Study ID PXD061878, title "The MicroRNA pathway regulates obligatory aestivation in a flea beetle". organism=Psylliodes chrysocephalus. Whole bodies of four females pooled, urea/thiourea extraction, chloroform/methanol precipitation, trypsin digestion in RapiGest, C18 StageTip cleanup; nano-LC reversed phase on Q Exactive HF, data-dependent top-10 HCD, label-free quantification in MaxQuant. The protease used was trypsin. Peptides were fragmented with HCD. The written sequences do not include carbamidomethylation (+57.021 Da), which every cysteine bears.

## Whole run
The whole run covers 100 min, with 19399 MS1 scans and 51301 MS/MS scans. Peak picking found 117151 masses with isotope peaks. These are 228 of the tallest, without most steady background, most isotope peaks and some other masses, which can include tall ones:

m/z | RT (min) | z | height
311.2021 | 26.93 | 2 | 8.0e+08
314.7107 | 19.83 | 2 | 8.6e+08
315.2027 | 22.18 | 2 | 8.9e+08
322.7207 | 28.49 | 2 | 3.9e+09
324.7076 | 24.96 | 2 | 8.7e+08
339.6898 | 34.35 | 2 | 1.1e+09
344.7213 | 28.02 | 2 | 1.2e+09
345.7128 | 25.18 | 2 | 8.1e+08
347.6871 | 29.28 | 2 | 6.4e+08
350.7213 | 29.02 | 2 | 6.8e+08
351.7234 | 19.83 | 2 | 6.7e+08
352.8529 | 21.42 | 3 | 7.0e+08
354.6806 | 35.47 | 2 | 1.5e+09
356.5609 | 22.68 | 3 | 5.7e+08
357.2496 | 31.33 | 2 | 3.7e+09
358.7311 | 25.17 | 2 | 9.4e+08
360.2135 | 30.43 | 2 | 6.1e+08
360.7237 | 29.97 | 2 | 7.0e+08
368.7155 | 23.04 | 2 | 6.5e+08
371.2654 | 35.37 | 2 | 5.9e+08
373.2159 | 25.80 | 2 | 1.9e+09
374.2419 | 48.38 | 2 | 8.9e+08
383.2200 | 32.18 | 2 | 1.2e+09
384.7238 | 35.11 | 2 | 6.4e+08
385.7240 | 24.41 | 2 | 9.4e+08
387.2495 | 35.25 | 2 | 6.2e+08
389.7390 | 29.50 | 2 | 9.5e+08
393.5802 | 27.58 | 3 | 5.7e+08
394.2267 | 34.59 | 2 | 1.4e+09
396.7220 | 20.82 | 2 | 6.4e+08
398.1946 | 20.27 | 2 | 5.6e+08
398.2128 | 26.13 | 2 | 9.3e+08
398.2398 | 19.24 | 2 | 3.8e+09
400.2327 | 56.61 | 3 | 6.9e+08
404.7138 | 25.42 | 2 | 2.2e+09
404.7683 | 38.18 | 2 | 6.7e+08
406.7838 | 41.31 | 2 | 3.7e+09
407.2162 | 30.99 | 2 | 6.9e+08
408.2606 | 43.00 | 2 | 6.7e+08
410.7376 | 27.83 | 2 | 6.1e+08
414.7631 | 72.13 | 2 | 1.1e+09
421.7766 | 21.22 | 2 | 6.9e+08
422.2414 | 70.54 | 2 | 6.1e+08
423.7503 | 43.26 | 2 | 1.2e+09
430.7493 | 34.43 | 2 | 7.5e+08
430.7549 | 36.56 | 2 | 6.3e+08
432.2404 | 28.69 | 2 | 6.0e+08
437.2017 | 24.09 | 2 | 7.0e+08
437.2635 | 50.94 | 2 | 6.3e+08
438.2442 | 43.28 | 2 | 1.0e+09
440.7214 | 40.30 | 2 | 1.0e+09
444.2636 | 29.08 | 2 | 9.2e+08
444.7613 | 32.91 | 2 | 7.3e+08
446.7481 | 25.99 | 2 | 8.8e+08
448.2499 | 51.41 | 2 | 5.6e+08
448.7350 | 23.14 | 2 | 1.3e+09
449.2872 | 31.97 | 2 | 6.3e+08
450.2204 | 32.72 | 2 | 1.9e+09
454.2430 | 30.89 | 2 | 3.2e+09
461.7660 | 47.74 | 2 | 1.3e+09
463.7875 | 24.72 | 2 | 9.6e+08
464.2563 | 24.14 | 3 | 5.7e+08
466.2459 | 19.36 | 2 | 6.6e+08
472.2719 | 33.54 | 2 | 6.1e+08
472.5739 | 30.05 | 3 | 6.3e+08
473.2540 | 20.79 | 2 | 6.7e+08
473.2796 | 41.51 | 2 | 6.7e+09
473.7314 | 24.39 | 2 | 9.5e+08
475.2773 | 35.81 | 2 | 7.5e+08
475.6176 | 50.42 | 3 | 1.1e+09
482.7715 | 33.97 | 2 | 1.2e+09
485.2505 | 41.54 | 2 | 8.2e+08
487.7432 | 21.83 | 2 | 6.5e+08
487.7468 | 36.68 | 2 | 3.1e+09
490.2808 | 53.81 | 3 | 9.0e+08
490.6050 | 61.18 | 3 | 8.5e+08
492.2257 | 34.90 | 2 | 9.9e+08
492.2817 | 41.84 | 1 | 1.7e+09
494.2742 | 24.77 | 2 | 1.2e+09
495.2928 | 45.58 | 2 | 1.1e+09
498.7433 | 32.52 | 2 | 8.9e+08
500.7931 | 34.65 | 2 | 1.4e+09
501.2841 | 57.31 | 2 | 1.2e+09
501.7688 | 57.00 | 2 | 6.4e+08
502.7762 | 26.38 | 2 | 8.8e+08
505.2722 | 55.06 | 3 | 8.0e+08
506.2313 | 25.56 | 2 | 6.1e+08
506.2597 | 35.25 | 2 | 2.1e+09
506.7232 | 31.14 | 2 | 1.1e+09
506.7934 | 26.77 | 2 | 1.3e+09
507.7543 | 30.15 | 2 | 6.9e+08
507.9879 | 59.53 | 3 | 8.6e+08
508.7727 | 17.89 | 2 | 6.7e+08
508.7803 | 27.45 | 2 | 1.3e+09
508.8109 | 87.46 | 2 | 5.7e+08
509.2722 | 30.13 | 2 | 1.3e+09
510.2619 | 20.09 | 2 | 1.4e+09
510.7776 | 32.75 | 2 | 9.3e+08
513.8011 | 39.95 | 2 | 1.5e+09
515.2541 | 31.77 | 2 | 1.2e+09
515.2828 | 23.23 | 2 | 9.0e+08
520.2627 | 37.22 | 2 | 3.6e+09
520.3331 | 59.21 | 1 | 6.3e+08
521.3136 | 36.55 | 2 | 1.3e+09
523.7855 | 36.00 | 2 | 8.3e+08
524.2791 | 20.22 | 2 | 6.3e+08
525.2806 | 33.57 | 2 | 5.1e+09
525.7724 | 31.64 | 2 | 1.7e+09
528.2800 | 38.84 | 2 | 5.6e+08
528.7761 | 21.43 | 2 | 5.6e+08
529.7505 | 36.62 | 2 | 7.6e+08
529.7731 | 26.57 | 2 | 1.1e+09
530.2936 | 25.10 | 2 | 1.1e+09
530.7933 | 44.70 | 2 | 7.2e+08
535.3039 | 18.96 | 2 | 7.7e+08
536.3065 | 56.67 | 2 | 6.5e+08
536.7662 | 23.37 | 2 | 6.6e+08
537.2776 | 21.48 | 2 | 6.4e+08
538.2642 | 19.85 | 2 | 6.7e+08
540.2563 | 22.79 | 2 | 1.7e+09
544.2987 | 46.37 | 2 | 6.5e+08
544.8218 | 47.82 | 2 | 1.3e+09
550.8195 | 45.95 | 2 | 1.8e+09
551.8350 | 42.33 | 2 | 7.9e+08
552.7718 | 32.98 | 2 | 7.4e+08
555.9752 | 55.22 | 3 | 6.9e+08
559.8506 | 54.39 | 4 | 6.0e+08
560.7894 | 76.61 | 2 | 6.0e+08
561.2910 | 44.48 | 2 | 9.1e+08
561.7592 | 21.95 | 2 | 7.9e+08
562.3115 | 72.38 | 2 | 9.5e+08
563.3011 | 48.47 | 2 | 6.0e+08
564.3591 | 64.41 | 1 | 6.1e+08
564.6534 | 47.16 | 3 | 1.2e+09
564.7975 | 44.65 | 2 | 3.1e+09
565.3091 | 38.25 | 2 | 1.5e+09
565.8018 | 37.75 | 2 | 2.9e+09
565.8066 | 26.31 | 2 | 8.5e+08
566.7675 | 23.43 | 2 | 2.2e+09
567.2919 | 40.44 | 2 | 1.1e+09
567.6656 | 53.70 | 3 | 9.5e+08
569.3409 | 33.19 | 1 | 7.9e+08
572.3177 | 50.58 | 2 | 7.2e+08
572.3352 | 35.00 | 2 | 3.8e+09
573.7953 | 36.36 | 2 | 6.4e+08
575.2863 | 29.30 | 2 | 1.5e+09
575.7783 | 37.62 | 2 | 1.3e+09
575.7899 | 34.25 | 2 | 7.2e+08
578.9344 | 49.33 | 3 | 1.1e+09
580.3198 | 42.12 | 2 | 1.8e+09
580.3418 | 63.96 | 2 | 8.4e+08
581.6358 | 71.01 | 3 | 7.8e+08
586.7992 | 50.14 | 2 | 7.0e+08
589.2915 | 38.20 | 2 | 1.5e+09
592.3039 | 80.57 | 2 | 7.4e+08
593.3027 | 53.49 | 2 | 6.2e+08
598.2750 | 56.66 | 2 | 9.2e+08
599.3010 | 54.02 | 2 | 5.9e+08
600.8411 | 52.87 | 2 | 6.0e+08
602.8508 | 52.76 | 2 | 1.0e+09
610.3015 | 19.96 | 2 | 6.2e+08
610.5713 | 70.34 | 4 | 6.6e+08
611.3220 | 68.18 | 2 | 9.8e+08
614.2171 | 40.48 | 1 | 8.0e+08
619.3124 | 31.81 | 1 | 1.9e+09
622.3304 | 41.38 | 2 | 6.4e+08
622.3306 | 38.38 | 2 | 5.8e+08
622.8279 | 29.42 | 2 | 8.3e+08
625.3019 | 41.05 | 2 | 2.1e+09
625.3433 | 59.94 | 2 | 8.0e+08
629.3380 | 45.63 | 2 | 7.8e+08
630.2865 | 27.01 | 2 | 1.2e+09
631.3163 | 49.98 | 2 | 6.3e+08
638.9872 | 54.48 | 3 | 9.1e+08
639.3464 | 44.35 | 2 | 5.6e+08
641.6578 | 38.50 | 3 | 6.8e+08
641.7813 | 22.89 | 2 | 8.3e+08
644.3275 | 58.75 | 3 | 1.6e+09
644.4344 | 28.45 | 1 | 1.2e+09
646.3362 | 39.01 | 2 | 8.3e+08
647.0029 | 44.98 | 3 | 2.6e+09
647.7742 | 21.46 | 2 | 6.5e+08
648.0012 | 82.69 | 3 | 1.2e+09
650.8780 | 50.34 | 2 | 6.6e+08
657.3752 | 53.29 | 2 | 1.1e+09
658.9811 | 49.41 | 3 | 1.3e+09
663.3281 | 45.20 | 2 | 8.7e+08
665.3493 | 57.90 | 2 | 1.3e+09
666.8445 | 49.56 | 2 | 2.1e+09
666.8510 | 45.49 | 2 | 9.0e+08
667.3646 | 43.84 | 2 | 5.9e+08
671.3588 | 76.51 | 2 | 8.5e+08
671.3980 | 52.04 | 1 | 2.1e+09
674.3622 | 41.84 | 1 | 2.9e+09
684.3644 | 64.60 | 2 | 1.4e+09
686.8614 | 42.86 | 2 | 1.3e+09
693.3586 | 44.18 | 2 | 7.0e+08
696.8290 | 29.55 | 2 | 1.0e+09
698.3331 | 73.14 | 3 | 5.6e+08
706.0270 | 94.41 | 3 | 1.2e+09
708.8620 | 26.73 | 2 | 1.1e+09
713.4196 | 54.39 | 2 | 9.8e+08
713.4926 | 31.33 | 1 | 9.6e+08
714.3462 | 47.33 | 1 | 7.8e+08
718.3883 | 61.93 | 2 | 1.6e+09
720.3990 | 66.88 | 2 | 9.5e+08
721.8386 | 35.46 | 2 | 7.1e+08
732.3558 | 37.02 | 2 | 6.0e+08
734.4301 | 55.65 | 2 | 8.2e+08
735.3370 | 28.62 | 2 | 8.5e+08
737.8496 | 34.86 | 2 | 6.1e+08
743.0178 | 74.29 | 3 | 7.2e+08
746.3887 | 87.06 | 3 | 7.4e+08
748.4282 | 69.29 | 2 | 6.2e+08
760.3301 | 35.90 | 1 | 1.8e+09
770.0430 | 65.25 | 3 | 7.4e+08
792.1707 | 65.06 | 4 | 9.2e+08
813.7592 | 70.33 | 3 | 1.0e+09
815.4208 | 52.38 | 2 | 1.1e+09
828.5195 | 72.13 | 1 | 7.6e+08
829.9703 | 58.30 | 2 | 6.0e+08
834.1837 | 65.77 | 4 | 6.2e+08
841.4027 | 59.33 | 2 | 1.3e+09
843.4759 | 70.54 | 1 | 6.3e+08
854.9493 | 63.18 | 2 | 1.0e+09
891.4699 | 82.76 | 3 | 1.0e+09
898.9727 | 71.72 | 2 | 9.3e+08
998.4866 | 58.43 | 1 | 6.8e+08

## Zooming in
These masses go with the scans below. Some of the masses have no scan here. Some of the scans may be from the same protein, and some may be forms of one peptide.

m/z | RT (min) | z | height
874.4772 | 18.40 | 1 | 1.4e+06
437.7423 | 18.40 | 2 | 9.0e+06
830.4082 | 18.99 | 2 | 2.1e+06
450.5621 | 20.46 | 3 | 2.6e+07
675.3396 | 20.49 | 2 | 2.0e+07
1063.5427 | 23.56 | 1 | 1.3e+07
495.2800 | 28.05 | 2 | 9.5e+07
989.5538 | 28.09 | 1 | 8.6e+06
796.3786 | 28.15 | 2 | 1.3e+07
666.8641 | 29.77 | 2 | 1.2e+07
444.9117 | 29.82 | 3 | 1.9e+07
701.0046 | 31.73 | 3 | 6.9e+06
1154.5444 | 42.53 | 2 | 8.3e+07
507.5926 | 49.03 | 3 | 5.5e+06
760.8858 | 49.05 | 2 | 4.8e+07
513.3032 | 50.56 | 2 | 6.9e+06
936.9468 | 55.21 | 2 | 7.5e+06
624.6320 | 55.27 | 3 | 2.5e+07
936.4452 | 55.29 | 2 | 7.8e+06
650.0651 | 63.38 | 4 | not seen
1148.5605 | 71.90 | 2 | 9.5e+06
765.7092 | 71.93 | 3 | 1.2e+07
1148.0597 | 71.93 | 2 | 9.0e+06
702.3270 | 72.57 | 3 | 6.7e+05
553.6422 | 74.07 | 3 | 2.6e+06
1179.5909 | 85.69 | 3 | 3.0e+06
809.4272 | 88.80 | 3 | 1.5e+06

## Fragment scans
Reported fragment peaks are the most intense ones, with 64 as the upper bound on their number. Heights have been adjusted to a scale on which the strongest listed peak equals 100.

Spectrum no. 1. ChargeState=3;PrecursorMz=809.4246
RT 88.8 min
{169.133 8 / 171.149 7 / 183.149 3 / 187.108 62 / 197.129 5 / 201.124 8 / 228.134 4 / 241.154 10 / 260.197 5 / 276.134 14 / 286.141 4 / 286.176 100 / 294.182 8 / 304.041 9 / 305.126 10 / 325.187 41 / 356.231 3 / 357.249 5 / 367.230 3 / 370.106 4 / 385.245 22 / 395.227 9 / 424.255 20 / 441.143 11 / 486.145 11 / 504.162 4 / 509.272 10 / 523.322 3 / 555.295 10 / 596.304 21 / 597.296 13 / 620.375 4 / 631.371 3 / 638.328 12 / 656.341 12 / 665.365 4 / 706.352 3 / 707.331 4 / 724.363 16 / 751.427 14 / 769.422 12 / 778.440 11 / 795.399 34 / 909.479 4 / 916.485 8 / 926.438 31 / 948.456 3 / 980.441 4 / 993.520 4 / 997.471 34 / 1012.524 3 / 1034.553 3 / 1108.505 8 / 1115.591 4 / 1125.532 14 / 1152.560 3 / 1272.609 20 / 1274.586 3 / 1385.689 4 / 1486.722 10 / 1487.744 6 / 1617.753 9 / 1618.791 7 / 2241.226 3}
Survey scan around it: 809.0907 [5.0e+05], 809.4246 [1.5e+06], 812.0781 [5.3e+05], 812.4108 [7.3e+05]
Annotated peaks: {"internal-VP-CO": 169.13, "b2+": 187.11, "internal-VP": 197.13, "internal-VQ": 228.13, "internal-FQ": 276.13, "b3+": 286.18, "y2+": 294.18, "internal-PVQ": 325.19, "a4+": 357.25, "b4-H2O+": 367.23, "b4+": 385.25, "y3+": 395.23, "internal-VPVQ": 424.26, "y4+": 509.27, "internal-PVQVM": 555.30, "y5+": 596.30, "internal-PVQVMT": 656.34, "y6-H2O+": 706.35, "y6-NH3+": 707.33, "y6+": 724.36, "y7+": 795.40, "y8+": 926.44, "y9-NH3+": 980.44, "y9+": 997.47, "y10-NH3+": 1108.51, "y10+": 1125.53, "y11+": 1272.61, "y12+": 1385.69, "y13+": 1486.72}
Match: SVVVPVQVMTLFQAMAQSNTFK as its M+1 isotope
Confidence: probable, 95%
Alternative assignments: n/a

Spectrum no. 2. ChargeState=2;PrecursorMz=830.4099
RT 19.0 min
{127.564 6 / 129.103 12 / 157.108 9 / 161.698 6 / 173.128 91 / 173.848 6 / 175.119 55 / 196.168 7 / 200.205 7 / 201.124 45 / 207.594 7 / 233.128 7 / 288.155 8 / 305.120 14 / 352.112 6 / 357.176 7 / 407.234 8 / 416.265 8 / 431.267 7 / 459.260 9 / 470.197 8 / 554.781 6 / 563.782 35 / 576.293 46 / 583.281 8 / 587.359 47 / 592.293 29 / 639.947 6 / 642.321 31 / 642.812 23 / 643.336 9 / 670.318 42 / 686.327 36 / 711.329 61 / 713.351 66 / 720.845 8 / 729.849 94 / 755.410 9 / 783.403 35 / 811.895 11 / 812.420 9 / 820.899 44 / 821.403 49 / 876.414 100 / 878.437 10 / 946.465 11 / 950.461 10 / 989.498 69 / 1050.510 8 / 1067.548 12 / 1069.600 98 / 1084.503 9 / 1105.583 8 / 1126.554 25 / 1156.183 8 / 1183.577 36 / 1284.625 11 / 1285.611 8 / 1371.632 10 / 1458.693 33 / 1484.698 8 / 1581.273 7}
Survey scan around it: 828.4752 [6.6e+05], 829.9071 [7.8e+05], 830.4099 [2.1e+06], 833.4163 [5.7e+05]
Annotated peaks: {"y1-H2O+": 157.11, "a2+": 173.13, "y1+": 175.12, "b2+": 201.12, "b3+": 288.16, "b4-H2O+": 357.18, "y3+": 416.27, "y8++": 563.78, "y4+": 576.29, "y9++": 592.29, "a7+": 642.32, "y10++": 642.81, "b7+": 670.32, "y11++": 686.33, "y5+": 713.35, "y12-H2O++": 720.85, "y12++": 729.85, "a8+": 755.41, "b8+": 783.40, "prec-H2O++": 820.90, "prec-H2O++ isotope": 821.40, "y6+": 876.41, "b9+": 946.47, "y7+": 989.50, "y8+": 1126.55, "y9+": 1183.58, "y10+": 1284.63, "y12+": 1458.69, "b13+": 1484.70}
Match: SISSTGHLYHCQIR as its M+1 isotope
Confidence: secure, 99%
Alternative assignments: n/a

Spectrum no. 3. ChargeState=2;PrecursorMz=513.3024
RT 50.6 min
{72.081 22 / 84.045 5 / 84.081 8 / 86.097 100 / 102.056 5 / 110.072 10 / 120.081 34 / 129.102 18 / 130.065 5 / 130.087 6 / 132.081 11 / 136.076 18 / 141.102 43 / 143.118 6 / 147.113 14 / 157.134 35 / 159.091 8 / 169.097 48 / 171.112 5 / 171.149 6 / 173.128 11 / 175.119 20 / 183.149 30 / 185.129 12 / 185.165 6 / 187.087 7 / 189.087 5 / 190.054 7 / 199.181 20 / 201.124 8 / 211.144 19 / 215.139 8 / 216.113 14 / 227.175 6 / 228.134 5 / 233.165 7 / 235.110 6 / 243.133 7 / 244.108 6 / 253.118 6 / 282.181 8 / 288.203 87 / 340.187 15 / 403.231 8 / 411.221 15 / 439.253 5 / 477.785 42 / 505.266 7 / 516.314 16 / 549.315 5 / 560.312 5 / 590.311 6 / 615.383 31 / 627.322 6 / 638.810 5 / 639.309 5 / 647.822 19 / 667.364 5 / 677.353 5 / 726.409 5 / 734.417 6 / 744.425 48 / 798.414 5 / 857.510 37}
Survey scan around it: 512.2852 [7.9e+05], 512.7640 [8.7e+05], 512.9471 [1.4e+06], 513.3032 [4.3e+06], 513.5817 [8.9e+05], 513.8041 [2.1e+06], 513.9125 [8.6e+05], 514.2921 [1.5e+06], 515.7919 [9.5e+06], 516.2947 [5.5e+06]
Annotated peaks: {"immonium V": 72.08, "immonium E-H2O": 84.05, "immonium L/I": 86.10, "immonium E": 102.06, "a2+": 141.10, "b2+": 169.10, "y1+": 175.12, "internal-PL-CO": 183.15, "internal-PL": 211.14, "internal-LE-CO": 215.14, "internal-LE": 243.13, "b3+": 282.18, "y2+": 288.20, "internal-PLE": 340.19, "y3+": 403.23, "b4+": 411.22, "internal-PLEV": 439.25, "y8++": 477.79, "y4+": 516.31, "y5+": 615.38, "internal-PLEVLD": 667.36, "y6-H2O+": 726.41, "y6+": 744.43, "y7+": 857.51}
Match: APLEVLDLR
Confidence: secure, 99%
Alternative assignments: n/a

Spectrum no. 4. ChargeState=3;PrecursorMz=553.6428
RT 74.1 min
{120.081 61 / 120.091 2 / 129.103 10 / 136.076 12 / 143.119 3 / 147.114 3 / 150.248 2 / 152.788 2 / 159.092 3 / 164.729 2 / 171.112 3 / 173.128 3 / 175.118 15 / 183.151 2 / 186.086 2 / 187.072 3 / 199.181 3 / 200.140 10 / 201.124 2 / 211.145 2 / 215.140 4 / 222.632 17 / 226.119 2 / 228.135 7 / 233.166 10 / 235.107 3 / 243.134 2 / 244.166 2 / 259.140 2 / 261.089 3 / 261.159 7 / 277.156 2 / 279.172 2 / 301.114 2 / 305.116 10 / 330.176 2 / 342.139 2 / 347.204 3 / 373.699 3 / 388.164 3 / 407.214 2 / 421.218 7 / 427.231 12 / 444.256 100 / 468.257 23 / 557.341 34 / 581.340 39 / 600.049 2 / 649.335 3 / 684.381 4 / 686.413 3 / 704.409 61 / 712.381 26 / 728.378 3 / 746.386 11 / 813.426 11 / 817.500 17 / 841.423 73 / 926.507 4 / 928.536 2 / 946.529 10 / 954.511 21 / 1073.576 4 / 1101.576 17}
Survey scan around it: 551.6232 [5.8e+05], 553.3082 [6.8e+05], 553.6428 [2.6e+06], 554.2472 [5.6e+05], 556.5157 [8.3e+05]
Annotated peaks: {"b2-NH3++": 120.08, "y1+": 175.12, "internal-LP-CO": 183.15, "internal-LP": 211.15, "internal-EI-CO": 215.14, "y4++": 222.63, "b4-NH3++": 226.12, "internal-IF-CO": 233.17, "internal-EI": 243.13, "y2-NH3+": 259.14, "internal-ME": 261.09, "internal-IF": 261.16, "y5++": 279.17, "y3-NH3+": 330.18, "y3+": 347.20, "b7++": 421.22, "y4-NH3+": 427.23, "y4+": 444.26, "b4+": 468.26, "y5+": 557.34, "b5+": 581.34, "a6+": 684.38, "y6+": 704.41, "b6+": 712.38, "a7+": 813.43, "y7+": 817.50, "b7+": 841.42, "a8+": 926.51, "y8+": 946.53, "b8+": 954.51, "a9+": 1073.58, "b9+": 1101.58}
Match: RVPDLMEIFLPATR as its M+1 isotope
Confidence: secure, 99%
Alternative assignments: n/a

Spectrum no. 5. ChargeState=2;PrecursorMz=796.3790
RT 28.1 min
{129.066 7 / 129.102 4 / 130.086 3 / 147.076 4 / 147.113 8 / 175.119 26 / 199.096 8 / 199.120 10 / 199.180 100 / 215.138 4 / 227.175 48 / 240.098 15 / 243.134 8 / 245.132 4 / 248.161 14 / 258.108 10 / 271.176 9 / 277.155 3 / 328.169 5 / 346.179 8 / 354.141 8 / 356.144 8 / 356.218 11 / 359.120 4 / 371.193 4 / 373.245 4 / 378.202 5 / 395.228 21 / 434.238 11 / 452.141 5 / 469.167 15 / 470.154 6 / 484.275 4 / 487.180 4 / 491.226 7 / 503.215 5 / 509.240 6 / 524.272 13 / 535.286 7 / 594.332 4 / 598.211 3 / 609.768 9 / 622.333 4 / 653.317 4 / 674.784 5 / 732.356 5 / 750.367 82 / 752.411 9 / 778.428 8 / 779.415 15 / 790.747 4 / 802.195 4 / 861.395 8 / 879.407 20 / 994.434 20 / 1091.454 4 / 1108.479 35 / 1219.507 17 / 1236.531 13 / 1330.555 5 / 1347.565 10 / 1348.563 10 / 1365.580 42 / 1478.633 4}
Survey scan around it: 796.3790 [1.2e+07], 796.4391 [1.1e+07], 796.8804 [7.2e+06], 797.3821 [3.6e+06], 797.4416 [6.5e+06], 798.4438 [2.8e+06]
Annotated peaks: {"y1-H2O+": 129.10, "y1-NH3+": 130.09, "y1+": 147.11, "a2+": 199.18, "internal-IE-CO": 215.14, "b2+": 227.18, "internal-EQ-H2O": 240.10, "internal-IE": 243.13, "y2+": 248.16, "internal-EQ": 258.11, "internal-EPE": 356.14, "b3+": 356.22, "internal-NDE": 359.12, "internal-IEQ": 371.19, "y3-NH3+": 378.20, "y3+": 395.23, "b4+": 484.28, "internal-EQND": 487.18, "internal-PEEF": 503.22, "y4+": 524.27, "y10-H2O++": 609.77, "y5+": 653.32, "y11-NH3++": 674.78, "y6-H2O+": 732.36, "y6+": 750.37, "y7-H2O+": 861.40, "y7+": 879.41, "y8+": 994.43, "y9-NH3+": 1091.45, "y9+": 1108.48, "y10-NH3+": 1219.51, "y10+": 1236.53, "y11-H2O+": 1347.57, "y11-NH3+": 1348.56, "y11+": 1365.58}
Match: IIEQNDEPEEFTK
Confidence: secure, 99%
Alternative assignments: n/a

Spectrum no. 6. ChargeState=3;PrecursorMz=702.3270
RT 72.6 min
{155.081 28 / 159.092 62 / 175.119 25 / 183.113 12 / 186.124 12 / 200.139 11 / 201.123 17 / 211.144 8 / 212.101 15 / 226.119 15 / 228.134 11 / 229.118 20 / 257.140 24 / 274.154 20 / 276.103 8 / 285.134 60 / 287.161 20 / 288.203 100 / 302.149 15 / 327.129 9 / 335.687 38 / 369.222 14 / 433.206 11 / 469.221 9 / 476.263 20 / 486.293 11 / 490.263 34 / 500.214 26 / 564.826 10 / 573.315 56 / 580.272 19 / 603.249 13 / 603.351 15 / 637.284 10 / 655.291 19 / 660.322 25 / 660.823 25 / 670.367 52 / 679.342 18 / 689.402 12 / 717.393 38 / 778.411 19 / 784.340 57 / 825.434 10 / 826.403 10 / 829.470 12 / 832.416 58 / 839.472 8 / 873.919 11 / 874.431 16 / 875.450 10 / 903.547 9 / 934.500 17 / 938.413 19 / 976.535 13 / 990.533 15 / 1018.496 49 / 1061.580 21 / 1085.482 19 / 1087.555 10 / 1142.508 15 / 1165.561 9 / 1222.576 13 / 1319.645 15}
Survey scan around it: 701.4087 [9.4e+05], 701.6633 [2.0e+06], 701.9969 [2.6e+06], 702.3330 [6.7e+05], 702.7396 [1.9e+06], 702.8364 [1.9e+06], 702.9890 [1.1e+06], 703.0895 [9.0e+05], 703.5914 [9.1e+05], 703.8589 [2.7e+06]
Annotated peaks: {"internal-PG": 155.08, "immonium W": 159.09, "y1+": 175.12, "internal-LS-H2O": 183.11, "internal-NL-CO": 200.14, "internal-LS": 201.12, "internal-NL": 228.13, "internal-DI": 229.12, "a2+": 257.14, "b2+": 285.13, "y2+": 288.20, "internal-PGF": 302.15, "b4+": 469.22, "y4+": 490.26, "internal-PSWE": 500.21, "y5+": 603.35, "b5-H2O+": 637.28, "b5+": 655.29, "y11++": 660.32, "y11++ isotope": 660.82, "y6+": 717.39, "b6+": 784.34, "y7+": 832.42, "b8+": 938.41, "y8+": 1018.50, "b9+": 1085.48, "y9+": 1165.56, "y10+": 1222.58, "y11+": 1319.65}
Match: HFPSWEPGFWDNLSDIR as its M+2 isotope
Confidence: probable, 90%
Alternative assignments: n/a

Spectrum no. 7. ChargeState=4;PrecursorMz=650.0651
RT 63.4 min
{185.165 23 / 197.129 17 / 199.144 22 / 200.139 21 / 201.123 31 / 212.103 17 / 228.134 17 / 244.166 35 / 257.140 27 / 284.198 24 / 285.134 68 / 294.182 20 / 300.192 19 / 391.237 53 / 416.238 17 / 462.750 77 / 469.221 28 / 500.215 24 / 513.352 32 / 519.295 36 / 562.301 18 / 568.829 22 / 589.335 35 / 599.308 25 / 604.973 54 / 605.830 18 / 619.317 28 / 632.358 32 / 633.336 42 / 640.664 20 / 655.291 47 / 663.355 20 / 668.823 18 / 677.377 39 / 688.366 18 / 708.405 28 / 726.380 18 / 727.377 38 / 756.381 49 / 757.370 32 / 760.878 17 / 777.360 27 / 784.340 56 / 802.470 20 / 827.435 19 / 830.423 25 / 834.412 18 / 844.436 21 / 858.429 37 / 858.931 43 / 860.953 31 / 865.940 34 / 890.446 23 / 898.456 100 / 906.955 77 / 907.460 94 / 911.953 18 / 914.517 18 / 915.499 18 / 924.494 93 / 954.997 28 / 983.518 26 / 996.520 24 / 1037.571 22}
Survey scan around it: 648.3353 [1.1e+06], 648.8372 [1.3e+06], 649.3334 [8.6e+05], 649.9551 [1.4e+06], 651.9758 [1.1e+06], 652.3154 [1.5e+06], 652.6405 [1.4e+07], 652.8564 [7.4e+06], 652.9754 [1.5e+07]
Annotated peaks: {"a2+": 257.14, "b2+": 285.13, "y6++": 391.24, "b4+": 469.22, "internal-PSWE": 500.22, "y15+++": 604.97, "y10++": 605.83, "b5+": 655.29, "y12++": 756.38, "b6+": 784.34, "y14++": 858.43, "y14++ isotope": 858.93, "y15++": 906.96, "y15++ isotope": 907.46, "y8+": 983.52}
Match: HFPSWEPGFWDNLSDIRDHIK as its M+1 isotope
Confidence: secure, 99%
Alternative assignments: n/a

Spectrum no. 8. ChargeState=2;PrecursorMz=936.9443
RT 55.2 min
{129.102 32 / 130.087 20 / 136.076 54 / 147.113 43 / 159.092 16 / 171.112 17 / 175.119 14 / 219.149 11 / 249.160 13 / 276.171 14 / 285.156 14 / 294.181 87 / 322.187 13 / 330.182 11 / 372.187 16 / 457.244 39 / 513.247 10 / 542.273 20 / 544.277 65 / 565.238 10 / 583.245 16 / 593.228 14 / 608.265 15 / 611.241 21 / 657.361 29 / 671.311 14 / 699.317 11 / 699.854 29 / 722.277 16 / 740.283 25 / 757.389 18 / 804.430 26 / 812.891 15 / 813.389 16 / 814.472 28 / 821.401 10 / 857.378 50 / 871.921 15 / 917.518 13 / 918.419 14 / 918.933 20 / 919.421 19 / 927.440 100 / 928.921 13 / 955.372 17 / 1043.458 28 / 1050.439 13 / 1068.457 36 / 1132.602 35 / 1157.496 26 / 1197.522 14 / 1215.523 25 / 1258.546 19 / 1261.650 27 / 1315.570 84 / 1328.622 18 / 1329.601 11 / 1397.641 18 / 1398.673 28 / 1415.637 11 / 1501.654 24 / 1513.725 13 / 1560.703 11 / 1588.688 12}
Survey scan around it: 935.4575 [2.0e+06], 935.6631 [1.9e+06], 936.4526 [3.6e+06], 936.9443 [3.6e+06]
Annotated peaks: {"y1-H2O+": 129.10, "y1-NH3+": 130.09, "immonium Y": 136.08, "y1+": 147.11, "y2-H2O+": 276.17, "y2+": 294.18, "y3+": 457.24, "y4+": 544.28, "a5+": 583.25, "b5-H2O+": 593.23, "b10++": 608.27, "b5+": 611.24, "y5+": 657.36, "b12-H2O++": 699.32, "y11++": 699.85, "b6-H2O+": 722.28, "b6+": 740.28, "y6+": 804.43, "y13-NH3++": 812.89, "y13-NH3++ isotope": 813.39, "y13++": 821.40, "y14++": 871.92, "y7+": 917.52, "prec-H2O++": 927.44, "b8+": 955.37, "b9-H2O+": 1050.44, "b9+": 1068.46, "y9+": 1132.60, "b10-H2O+": 1197.52, "b10+": 1215.52, "y10+": 1261.65, "b11+": 1328.62, "b12-H2O+": 1397.64, "b12+": 1415.64, "y12+": 1513.73, "b13-H2O+": 1560.70}
Match: ETQDHESQLFLSYFK as its M+1 isotope
Confidence: secure, 99%
Alternative assignments: n/a

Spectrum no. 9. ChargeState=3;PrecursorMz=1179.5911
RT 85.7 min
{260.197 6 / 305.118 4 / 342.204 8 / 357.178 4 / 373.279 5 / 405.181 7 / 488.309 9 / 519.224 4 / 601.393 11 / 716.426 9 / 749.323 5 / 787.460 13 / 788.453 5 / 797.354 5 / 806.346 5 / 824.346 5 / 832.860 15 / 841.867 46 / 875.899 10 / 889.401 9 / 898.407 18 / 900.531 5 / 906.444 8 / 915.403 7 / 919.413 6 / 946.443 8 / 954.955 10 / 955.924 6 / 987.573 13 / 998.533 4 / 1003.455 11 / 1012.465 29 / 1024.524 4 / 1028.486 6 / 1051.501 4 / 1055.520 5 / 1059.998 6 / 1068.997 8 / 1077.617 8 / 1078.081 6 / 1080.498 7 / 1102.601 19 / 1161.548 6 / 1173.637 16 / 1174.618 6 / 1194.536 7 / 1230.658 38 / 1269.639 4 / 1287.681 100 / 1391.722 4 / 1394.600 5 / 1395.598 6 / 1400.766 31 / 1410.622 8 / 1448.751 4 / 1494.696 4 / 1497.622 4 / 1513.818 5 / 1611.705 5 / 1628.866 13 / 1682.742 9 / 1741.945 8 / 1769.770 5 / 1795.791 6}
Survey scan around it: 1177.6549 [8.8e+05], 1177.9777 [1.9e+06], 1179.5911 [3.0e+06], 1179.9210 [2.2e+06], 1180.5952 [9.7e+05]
Annotated peaks: {"y2+": 260.20, "internal-LLD": 342.20, "y3+": 373.28, "y4+": 488.31, "y5+": 601.39, "y6+": 716.43, "b14++": 749.32, "y7+": 787.46, "b15-H2O++": 797.35, "b15++": 806.35, "b16-H2O++": 832.86, "b16++": 841.87, "b17-H2O++": 889.40, "b17++": 898.41, "y8+": 900.53, "b18-NH3++": 946.44, "b18++": 954.96, "y9+": 987.57, "b19-H2O++": 1003.46, "b19++": 1012.47, "b20-H2O++": 1060.00, "b20++": 1069.00, "b10+": 1080.50, "y10+": 1102.60, "y11+": 1173.64, "b11+": 1194.54, "y12+": 1230.66, "y13+": 1287.68, "y14+": 1400.77, "b13+": 1410.62, "b14+": 1497.62, "y15+": 1513.82, "b15+": 1611.71, "y16+": 1628.87, "b16+": 1682.74, "y17+": 1741.95, "b17+": 1795.79}
Match: SVEDSPQHTVNSESNALLDLLGGADSIADLDIIK
Confidence: secure, 99%
Alternative assignments: n/a

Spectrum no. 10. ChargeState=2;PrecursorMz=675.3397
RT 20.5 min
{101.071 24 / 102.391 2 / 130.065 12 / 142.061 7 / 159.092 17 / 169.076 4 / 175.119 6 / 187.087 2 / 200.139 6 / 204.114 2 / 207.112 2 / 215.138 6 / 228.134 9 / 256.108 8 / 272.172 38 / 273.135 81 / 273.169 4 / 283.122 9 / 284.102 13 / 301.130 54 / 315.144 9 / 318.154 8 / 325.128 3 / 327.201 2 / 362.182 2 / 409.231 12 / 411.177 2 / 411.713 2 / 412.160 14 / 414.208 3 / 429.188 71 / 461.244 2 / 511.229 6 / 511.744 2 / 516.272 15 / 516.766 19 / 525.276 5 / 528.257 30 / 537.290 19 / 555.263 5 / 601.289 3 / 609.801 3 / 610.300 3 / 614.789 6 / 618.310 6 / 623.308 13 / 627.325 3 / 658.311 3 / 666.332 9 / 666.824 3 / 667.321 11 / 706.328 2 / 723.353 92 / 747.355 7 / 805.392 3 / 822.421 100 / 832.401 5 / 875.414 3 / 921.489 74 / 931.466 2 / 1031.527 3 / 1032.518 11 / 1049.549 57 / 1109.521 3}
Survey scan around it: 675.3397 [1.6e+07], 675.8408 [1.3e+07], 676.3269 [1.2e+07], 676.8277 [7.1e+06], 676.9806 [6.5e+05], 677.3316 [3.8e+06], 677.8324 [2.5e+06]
Annotated peaks: {"immonium Q": 101.07, "immonium W": 159.09, "y1+": 175.12, "internal-QV-CO": 200.14, "internal-QV": 228.13, "y2+": 272.17, "a2+": 273.14, "b2-H2O+": 283.12, "b2-NH3+": 284.10, "b2+": 301.13, "internal-WQ": 315.14, "internal-QVV": 327.20, "y6++": 362.18, "y3+": 409.23, "b3-H2O+": 411.18, "y7++": 411.71, "b3-NH3+": 412.16, "b3+": 429.19, "y8++": 461.24, "b4-NH3+": 511.23, "y9-H2O++": 516.27, "y9-NH3++": 516.77, "y9++": 525.28, "b4+": 528.26, "y4+": 537.29, "y10-NH3++": 609.80, "b5-NH3+": 610.30, "b5+": 627.33, "y5+": 666.33, "prec-NH3++": 666.82, "b6-NH3+": 667.32, "y6-NH3+": 706.33, "y6+": 723.35, "y7-NH3+": 805.39, "y7+": 822.42, "y8+": 921.49, "y9-NH3+": 1032.52, "y9+": 1049.55}
Match: NWQVVGEQHPR
Confidence: secure, 99%
Alternative assignments: n/a

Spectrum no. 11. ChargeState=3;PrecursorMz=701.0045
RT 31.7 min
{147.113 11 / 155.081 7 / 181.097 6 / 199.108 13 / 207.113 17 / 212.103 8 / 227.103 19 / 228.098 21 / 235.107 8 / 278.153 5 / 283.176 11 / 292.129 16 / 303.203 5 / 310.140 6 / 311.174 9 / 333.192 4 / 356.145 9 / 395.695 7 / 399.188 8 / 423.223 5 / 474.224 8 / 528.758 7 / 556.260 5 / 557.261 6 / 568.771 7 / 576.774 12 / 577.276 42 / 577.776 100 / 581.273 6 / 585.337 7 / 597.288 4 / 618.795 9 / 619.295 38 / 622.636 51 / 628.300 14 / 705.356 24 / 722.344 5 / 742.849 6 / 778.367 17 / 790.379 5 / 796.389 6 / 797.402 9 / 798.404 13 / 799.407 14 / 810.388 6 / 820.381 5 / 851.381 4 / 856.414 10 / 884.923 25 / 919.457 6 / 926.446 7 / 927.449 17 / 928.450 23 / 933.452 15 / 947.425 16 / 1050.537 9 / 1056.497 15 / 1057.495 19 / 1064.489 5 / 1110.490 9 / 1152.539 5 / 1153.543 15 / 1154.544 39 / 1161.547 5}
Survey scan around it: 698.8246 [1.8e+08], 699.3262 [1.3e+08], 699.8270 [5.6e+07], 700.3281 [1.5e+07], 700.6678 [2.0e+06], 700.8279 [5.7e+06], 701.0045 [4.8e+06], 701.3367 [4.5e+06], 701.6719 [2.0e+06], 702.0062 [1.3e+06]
Annotated peaks: {"y1+": 147.11, "a2+": 207.11, "b2+": 235.11, "y3+": 423.22, "y9++": 528.76, "y10++": 597.29, "y18+++": 622.64, "y6+": 705.36, "y13++": 742.85, "y14++": 778.37, "y7+": 820.38, "y16++": 856.41, "y17++": 884.92, "y8+": 919.46, "y18++": 933.45}
Match: YAPGGVASGFHHVDPNAFEK as its M+1 isotope
Confidence: secure, 99%
Alternative assignments: n/a

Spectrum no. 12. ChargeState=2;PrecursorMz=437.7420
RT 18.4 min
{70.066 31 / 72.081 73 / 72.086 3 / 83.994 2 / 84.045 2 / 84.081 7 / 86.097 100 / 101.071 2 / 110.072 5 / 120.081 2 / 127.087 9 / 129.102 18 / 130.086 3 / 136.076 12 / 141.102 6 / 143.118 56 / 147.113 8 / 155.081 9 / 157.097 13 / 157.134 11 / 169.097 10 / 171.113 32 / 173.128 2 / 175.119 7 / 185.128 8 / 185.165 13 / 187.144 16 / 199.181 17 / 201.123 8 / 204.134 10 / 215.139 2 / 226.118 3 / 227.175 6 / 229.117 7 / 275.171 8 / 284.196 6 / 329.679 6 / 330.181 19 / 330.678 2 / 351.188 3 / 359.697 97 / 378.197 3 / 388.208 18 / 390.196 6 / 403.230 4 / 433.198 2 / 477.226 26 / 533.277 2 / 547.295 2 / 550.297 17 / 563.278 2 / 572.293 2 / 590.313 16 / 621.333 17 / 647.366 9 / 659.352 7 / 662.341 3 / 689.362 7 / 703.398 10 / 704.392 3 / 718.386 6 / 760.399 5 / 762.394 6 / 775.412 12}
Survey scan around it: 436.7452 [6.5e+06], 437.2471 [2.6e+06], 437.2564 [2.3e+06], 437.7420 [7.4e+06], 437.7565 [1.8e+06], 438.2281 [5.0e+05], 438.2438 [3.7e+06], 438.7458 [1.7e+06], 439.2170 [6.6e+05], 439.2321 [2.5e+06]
Annotated peaks: {"immonium P": 70.07, "immonium V": 72.08, "immonium Q-NH3": 84.05, "immonium K-NH3": 84.08, "immonium Q": 101.07, "immonium F": 120.08, "internal-GP-CO": 127.09, "a2+": 129.10, "y1-NH3+": 130.09, "internal-PA-CO": 141.10, "y1+": 147.11, "internal-GP": 155.08, "b2+": 157.10, "internal-PA": 169.10, "y2-NH3+": 201.12, "internal-GPA": 226.12, "y3+": 275.17, "y7-NH3++": 351.19, "y7++": 359.70, "y8++": 388.21, "y4+": 403.23, "y5-NH3+": 533.28, "y5+": 550.30, "y6+": 621.33, "y7+": 718.39, "y8+": 775.41}
Match: VGPAFQGAK
Confidence: secure, 99%
Alternative assignments: n/a

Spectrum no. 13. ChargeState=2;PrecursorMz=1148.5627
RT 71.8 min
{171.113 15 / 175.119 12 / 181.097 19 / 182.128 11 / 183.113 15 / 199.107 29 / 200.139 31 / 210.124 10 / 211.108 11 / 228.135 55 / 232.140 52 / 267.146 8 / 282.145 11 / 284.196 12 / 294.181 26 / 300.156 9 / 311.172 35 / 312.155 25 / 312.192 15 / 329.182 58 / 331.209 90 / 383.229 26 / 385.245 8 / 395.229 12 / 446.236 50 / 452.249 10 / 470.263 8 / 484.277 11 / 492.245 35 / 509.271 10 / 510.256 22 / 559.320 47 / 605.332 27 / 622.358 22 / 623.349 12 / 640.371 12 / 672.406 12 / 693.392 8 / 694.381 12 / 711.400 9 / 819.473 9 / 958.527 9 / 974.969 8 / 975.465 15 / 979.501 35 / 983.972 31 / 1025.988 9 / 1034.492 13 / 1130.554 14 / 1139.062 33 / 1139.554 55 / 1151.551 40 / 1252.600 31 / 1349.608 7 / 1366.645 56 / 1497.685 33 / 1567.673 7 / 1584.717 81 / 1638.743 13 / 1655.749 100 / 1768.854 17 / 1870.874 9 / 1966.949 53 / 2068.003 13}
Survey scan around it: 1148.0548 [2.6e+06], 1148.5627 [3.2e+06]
Annotated peaks: {"internal-TP-CO": 171.11, "y1+": 175.12, "internal-TP-H2O": 181.10, "internal-TP": 199.11, "a2+": 200.14, "b2-H2O+": 210.12, "b2-NH3+": 211.11, "b2+": 228.14, "y2+": 232.14, "internal-TPT-H2O": 282.15, "internal-PTI-H2O": 294.18, "internal-TPT": 300.16, "b3-H2O+": 311.17, "b3-NH3+": 312.16, "internal-PTI": 312.19, "b3+": 329.18, "y3+": 331.21, "internal-PTIA": 383.23, "y4+": 446.24, "internal-PTIAS": 470.26, "b5-H2O+": 509.27, "b5-NH3+": 510.26, "y5+": 559.32, "b6-H2O+": 622.36, "b6+": 640.37, "y6+": 672.41, "b7-H2O+": 693.39, "b7-NH3+": 694.38, "b7+": 711.40, "y7+": 819.47, "y18-H2O++": 974.97, "y18-NH3++": 975.47, "y8+": 979.50, "y18++": 983.97, "y19-NH3++": 1025.99, "y19++": 1034.49, "prec-H2O++": 1139.06, "prec-NH3++": 1139.55, "y10+": 1151.55, "y11+": 1252.60, "y12-NH3+": 1349.61, "y12+": 1366.65, "y13+": 1497.69, "y14+": 1584.72, "y15+": 1655.75, "y18+": 1966.95}
Match: QVTPTIASMNTGDCFILDVGR as its M+1 isotope
Confidence: secure, 99%
Alternative assignments: n/a

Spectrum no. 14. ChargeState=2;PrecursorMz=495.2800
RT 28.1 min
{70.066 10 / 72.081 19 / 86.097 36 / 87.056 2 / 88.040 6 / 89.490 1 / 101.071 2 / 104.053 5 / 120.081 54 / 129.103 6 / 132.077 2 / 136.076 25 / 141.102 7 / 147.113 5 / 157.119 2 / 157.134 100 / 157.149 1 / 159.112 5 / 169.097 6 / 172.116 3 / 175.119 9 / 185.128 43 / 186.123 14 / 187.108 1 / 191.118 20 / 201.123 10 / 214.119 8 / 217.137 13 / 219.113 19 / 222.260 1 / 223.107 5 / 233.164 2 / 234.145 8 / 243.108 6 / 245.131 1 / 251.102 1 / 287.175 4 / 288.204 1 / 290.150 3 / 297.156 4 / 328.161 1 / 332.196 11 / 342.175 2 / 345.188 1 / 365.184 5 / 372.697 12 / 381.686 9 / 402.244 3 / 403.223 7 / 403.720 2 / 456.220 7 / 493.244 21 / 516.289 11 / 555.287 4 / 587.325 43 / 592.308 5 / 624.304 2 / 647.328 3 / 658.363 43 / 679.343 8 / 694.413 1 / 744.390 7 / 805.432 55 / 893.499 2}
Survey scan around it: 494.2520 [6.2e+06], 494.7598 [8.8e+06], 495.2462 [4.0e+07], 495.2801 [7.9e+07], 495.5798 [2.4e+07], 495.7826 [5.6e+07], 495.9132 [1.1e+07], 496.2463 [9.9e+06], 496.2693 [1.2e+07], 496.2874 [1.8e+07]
Annotated peaks: {"immonium L/I": 86.10, "immonium N": 87.06, "immonium F": 120.08, "a2+": 157.13, "y1+": 175.12, "b2+": 185.13, "internal-FA-CO": 191.12, "internal-FA": 219.11, "y2+": 288.20, "internal-FAA": 290.15, "b3+": 332.20, "internal-NNI": 342.18, "y3+": 402.24, "y7++": 403.22, "y4+": 516.29, "y5+": 587.33, "y6+": 658.36, "y7+": 805.43}
Match: AIFAANNIR
Confidence: secure, 99%
Alternative assignments: n/a

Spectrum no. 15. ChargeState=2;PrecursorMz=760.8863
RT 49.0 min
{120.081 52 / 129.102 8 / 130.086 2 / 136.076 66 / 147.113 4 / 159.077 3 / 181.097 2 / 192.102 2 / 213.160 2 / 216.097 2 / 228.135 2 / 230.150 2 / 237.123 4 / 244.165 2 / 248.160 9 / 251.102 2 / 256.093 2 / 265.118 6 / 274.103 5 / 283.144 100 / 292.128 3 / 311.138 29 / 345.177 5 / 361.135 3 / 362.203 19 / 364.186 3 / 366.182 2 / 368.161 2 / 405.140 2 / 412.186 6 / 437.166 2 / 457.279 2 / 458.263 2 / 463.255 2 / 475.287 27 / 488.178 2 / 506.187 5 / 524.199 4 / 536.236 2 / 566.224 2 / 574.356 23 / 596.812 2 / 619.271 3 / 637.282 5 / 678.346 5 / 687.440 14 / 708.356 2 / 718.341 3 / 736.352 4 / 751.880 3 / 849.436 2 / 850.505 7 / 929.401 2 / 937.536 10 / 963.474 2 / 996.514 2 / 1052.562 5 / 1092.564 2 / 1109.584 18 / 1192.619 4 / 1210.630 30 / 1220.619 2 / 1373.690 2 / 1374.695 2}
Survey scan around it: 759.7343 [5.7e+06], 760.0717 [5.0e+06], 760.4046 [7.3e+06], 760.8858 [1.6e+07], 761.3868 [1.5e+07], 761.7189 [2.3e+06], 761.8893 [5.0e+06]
Annotated peaks: {"immonium F": 120.08, "y1-H2O+": 129.10, "y1-NH3+": 130.09, "immonium Y": 136.08, "y1+": 147.11, "internal-TG": 159.08, "internal-IV": 213.16, "internal-NT": 216.10, "internal-LN": 228.14, "y2-H2O+": 230.15, "internal-YT-CO": 237.12, "y2+": 248.16, "internal-SY": 251.10, "internal-TGD-H2O": 256.09, "internal-YT": 265.12, "internal-TGD": 274.10, "a2+": 283.14, "b2+": 311.14, "y3-NH3+": 345.18, "internal-TGDS": 361.14, "y3+": 362.20, "internal-SYI": 364.19, "b3+": 412.19, "internal-YTGD": 437.17, "y4-H2O+": 457.28, "y4-NH3+": 458.26, "internal-SYIV": 463.26, "y4+": 475.29, "b5-H2O+": 566.22, "y5+": 574.36, "y11-H2O++": 596.81, "y12-H2O++": 678.35, "y6+": 687.44, "prec-H2O++": 751.88, "y7+": 850.51, "b8-H2O+": 929.40, "y8+": 937.54, "y9+": 1052.56, "y10-NH3+": 1092.56, "y10+": 1109.58, "y11-H2O+": 1192.62, "y11+": 1210.63, "y12+": 1373.69, "y12+ isotope": 1374.70}
Match: FYTGDSYIVLNTK
Confidence: secure, 99%
Alternative assignments: n/a

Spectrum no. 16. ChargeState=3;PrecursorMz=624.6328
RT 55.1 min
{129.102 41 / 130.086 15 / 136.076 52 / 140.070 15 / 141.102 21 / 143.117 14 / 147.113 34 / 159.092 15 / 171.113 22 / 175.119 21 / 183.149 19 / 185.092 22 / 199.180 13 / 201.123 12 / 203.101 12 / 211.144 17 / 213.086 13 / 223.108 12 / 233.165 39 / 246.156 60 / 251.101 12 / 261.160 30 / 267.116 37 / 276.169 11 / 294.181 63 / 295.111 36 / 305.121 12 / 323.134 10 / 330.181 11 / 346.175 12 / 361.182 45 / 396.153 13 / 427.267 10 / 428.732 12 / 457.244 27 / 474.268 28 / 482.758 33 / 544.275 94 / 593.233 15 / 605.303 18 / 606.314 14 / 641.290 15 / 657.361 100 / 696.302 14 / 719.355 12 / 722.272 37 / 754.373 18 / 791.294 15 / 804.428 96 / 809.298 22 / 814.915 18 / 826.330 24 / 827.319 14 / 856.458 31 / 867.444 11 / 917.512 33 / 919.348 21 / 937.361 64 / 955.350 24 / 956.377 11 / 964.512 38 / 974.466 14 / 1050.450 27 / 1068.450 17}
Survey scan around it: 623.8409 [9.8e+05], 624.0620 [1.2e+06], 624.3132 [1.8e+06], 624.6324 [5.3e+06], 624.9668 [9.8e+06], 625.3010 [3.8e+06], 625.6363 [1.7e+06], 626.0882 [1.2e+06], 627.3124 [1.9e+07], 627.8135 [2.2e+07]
Annotated peaks: {"y1-H2O+": 129.10, "y1-NH3+": 130.09, "immonium Y": 136.08, "y1+": 147.11, "internal-LS": 201.12, "a2+": 203.10, "b2-H2O+": 213.09, "internal-SY-CO": 223.11, "internal-LF-CO": 233.17, "internal-SY": 251.10, "internal-LF": 261.16, "y2-H2O+": 276.17, "y2+": 294.18, "y3+": 457.24, "y4+": 544.28, "b5-H2O+": 593.23, "y5+": 657.36, "b6-H2O+": 722.27, "y6+": 804.43, "b7-H2O+": 809.30, "b7+": 827.32, "y7+": 917.51, "b8-H2O+": 937.36, "b9-H2O+": 1050.45, "b9+": 1068.45}
Match: ETQDHESQLFLSYFK
Confidence: secure, 99%
Alternative assignments: n/a

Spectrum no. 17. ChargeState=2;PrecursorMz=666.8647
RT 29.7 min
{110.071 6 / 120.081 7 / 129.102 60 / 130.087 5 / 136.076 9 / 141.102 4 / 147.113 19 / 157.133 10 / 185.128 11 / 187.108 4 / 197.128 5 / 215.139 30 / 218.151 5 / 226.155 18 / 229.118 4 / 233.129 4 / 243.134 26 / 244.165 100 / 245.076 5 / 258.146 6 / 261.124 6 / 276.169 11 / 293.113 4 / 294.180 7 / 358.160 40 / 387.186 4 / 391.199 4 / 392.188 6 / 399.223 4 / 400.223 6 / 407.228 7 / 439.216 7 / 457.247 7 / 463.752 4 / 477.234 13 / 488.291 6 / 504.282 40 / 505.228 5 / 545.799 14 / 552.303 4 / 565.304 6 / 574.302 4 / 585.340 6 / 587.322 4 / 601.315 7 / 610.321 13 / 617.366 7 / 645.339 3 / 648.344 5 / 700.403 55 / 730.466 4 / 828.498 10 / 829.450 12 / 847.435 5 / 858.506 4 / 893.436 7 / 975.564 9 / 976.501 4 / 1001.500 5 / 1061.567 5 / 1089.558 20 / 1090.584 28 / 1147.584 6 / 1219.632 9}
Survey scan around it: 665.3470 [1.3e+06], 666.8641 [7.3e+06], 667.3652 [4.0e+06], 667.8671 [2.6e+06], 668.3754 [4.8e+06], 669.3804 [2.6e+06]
Annotated peaks: {"immonium F": 120.08, "y1-H2O+": 129.10, "y1-NH3+": 130.09, "immonium Y": 136.08, "y1+": 147.11, "internal-PV": 197.13, "a2+": 215.14, "y2-H2O+": 226.16, "internal-PY-CO": 233.13, "b2+": 243.13, "y2+": 244.17, "internal-ED": 245.08, "internal-PY": 261.12, "internal-FK": 276.17, "internal-PVP": 294.18, "b3+": 358.16, "internal-DFK": 391.20, "y3+": 407.23, "internal-PVPY": 457.25, "b8++": 463.75, "a4+": 477.23, "y8++": 488.29, "y4+": 504.28, "b4+": 505.23, "y9++": 545.80, "y10-H2O++": 601.32, "y10++": 610.32, "y6+": 700.40, "y7+": 828.50, "b7+": 829.45, "y8+": 975.56, "a9+": 1061.57, "b9+": 1089.56, "y9+": 1090.58, "y10+": 1219.63}
Match: IEDFKPVPYPK
Confidence: secure, 99%
Alternative assignments: n/a

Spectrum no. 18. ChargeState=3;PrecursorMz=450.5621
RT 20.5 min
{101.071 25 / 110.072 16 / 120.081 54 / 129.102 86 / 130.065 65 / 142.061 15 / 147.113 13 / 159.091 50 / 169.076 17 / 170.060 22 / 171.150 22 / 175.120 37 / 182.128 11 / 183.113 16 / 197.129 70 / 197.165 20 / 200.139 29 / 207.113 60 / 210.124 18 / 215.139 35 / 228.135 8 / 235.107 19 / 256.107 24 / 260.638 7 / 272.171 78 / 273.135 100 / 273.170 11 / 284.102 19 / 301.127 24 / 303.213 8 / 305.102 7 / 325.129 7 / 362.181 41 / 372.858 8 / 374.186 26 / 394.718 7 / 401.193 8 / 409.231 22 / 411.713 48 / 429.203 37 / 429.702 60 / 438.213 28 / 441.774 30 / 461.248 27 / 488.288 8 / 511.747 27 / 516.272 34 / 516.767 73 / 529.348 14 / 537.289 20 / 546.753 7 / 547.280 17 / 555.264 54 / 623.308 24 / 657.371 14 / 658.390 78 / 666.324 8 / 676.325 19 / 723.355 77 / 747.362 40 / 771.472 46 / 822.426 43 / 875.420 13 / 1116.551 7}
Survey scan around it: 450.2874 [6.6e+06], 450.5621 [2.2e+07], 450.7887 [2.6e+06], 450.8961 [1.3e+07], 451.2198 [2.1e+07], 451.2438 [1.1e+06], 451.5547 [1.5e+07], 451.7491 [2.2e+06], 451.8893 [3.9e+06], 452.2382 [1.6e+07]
The same neutral mass as scan 10, in a different charge state and at about the same time. Shared peaks include that scan's y3+, y4+, y5+, y6+, y6++, y7+, y7++ and y8++.
Annotated peaks: {"immonium Q": 101.07, "immonium H": 110.07, "immonium W": 159.09, "y1+": 175.12, "y4-NH3++": 260.64, "y2+": 272.17, "a2+": 273.14, "b2-NH3+": 284.10, "b2+": 301.13, "y6++": 362.18, "a3+": 401.19, "y3+": 409.23, "y7++": 411.71, "y8++": 461.25, "y9-H2O++": 516.27, "y9-NH3++": 516.77, "y4+": 537.29, "y5+": 666.32, "y6+": 723.36, "y7+": 822.43}
Match: NWQVVGEQHPR
Confidence: secure, 99%
Alternative assignments: n/a
Looks chimeric with: ELSFQAEEDRK, charge 3, m/z 451.22; its peaks: y1+ 147.11, y2+ 303.21, y4+ 547.28, b6+ 676.33, y6+ 747.36, y7+ 875.42

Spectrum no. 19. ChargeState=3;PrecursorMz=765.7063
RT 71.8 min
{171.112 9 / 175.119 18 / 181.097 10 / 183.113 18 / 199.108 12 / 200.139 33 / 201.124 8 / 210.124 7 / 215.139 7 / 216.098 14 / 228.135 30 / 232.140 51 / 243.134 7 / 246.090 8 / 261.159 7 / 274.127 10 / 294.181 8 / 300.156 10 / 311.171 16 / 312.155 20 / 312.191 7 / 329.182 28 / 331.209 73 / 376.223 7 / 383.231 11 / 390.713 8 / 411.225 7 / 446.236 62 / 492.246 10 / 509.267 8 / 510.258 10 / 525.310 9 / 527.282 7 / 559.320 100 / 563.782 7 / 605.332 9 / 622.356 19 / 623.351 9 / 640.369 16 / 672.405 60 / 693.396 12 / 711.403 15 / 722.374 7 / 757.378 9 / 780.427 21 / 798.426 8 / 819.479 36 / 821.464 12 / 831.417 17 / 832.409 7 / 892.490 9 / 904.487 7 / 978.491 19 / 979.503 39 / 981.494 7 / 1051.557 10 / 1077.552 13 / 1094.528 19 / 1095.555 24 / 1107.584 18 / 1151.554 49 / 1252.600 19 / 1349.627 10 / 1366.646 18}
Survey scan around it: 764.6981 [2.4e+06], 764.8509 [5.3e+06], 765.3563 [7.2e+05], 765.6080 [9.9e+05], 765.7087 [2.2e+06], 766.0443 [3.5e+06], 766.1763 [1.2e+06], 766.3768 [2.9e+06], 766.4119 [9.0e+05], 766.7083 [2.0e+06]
Annotated peaks: {"internal-TP-CO": 171.11, "y1+": 175.12, "internal-TP-H2O": 181.10, "internal-VT-H2O": 183.11, "internal-TP": 199.11, "a2+": 200.14, "internal-VT": 201.12, "b2-H2O+": 210.12, "internal-TI": 215.14, "internal-NT": 216.10, "b2+": 228.14, "y2+": 232.14, "internal-MN": 246.09, "internal-FI": 261.16, "internal-PTI-H2O": 294.18, "internal-TPT": 300.16, "b3-H2O+": 311.17, "b3-NH3+": 312.16, "internal-PTI": 312.19, "b3+": 329.18, "y3+": 331.21, "internal-PTIA": 383.23, "y4+": 446.24, "b5-H2O+": 509.27, "b5-NH3+": 510.26, "b5+": 527.28, "y5+": 559.32, "b6-H2O+": 622.36, "b6+": 640.37, "y6+": 672.41, "b7-H2O+": 693.40, "b7+": 711.40, "b8-H2O+": 780.43, "y7+": 819.48, "y8+": 979.50, "y9+": 1094.53, "y10+": 1151.55, "y11+": 1252.60, "y12-NH3+": 1349.63, "y12+": 1366.65}
Match: QVTPTIASMNTGDCFILDVGR
Confidence: secure, 99%
Alternative assignments: n/a
Looks chimeric with: ATLHDIAVATGGIVFGDDANIVK, charge 3, m/z 766.41; its peaks: y8+ 831.42, b9+ 892.49, y9+ 978.49, y10+ 1077.55, b12+ 1107.58

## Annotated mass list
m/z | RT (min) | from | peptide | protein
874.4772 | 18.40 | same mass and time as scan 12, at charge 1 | VGPAFQGAK | Gelsolin-like domain-containing protein (A0A9P0G7W8)
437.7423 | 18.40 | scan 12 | VGPAFQGAK | Gelsolin-like domain-containing protein (A0A9P0G7W8)
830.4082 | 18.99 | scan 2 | SISSTGHLYHCQIR as its M+1 isotope | Gelsolin-like domain-containing protein (A0A9P0G7W8)
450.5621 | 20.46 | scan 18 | NWQVVGEQHPR | Gelsolin-like domain-containing protein (A0A9P0G7W8)
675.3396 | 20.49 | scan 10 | NWQVVGEQHPR | Gelsolin-like domain-containing protein (A0A9P0G7W8)
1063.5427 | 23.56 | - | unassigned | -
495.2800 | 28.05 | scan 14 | AIFAANNIR | Gelsolin-like domain-containing protein (A0A9P0G7W8)
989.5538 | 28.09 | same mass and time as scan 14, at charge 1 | AIFAANNIR | Gelsolin-like domain-containing protein (A0A9P0G7W8)
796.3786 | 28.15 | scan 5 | IIEQNDEPEEFTK | Gelsolin-like domain-containing protein (A0A9P0G7W8)
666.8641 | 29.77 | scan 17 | IEDFKPVPYPK | Gelsolin-like domain-containing protein (A0A9P0G7W8)
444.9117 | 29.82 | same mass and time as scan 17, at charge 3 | IEDFKPVPYPK | Gelsolin-like domain-containing protein (A0A9P0G7W8)
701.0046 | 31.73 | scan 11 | YAPGGVASGFHHVDPNAFEK as its M+1 isotope | Gelsolin-like domain-containing protein (A0A9P0G7W8)
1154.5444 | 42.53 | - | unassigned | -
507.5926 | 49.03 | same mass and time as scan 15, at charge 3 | FYTGDSYIVLNTK | Gelsolin-like domain-containing protein (A0A9P0G7W8)
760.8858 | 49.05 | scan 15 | FYTGDSYIVLNTK | Gelsolin-like domain-containing protein (A0A9P0G7W8)
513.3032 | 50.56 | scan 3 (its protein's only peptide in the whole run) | APLEVLDLR | MPN domain-containing protein (A0A9P0G6D7) (rests on one peptide)
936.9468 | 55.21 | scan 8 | ETQDHESQLFLSYFK as its M+1 isotope | Gelsolin-like domain-containing protein (A0A9P0G7W8)
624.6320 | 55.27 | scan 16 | ETQDHESQLFLSYFK | Gelsolin-like domain-containing protein (A0A9P0G7W8)
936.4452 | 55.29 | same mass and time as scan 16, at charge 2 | ETQDHESQLFLSYFK | Gelsolin-like domain-containing protein (A0A9P0G7W8)
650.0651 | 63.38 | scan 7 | HFPSWEPGFWDNLSDIRDHIK as its M+1 isotope | Gelsolin-like domain-containing protein (A0A9P0G7W8)
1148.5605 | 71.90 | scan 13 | QVTPTIASMNTGDCFILDVGR as its M+1 isotope | Gelsolin-like domain-containing protein (A0A9P0G7W8)
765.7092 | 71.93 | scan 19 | QVTPTIASMNTGDCFILDVGR | Gelsolin-like domain-containing protein (A0A9P0G7W8)
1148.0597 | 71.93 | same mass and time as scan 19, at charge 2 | QVTPTIASMNTGDCFILDVGR | Gelsolin-like domain-containing protein (A0A9P0G7W8)
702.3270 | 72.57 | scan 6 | HFPSWEPGFWDNLSDIR as its M+2 isotope | Gelsolin-like domain-containing protein (A0A9P0G7W8)
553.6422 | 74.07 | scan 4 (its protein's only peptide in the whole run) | RVPDLMEIFLPATR as its M+1 isotope | AP-1 complex subunit gamma (A0A9P0G8Y9) (rests on one peptide)
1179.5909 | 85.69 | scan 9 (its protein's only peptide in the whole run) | SVEDSPQHTVNSESNALLDLLGGADSIADLDIIK | AP-1 complex subunit gamma (A0A9P0G8Y9) (rests on one peptide)
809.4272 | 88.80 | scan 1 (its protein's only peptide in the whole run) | SVVVPVQVMTLFQAMAQSNTFK as its M+1 isotope | MPN domain-containing protein (A0A9P0G6D7) (rests on one peptide)

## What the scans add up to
- Scans 1 and 3: 2 peptides of MPN domain-containing protein (PSYICH_LOCUS2320, A0A9P0G6D7). These scans cover residues 225-246 and 386-394 of its 396 residues.
- Scans 2, 5, 6, 7, 8, 10, 11, 12, 13, 14, 15, 16, 17, 18 and 19: 12 peptides of Gelsolin-like domain-containing protein (PSYICH_LOCUS4368, A0A9P0G7W8). These scans cover residues 43-51, 79-89, 95-107, 154-168, 174-193, 208-228, 246-254, 406-416, 420-433 and 502-535 of its 539 residues.
- Scans 4 and 9: 2 peptides of AP-1 complex subunit gamma (PSYICH_LOCUS2400, A0A9P0G8Y9). These scans cover residues 208-221 and 652-685 of its 875 residues.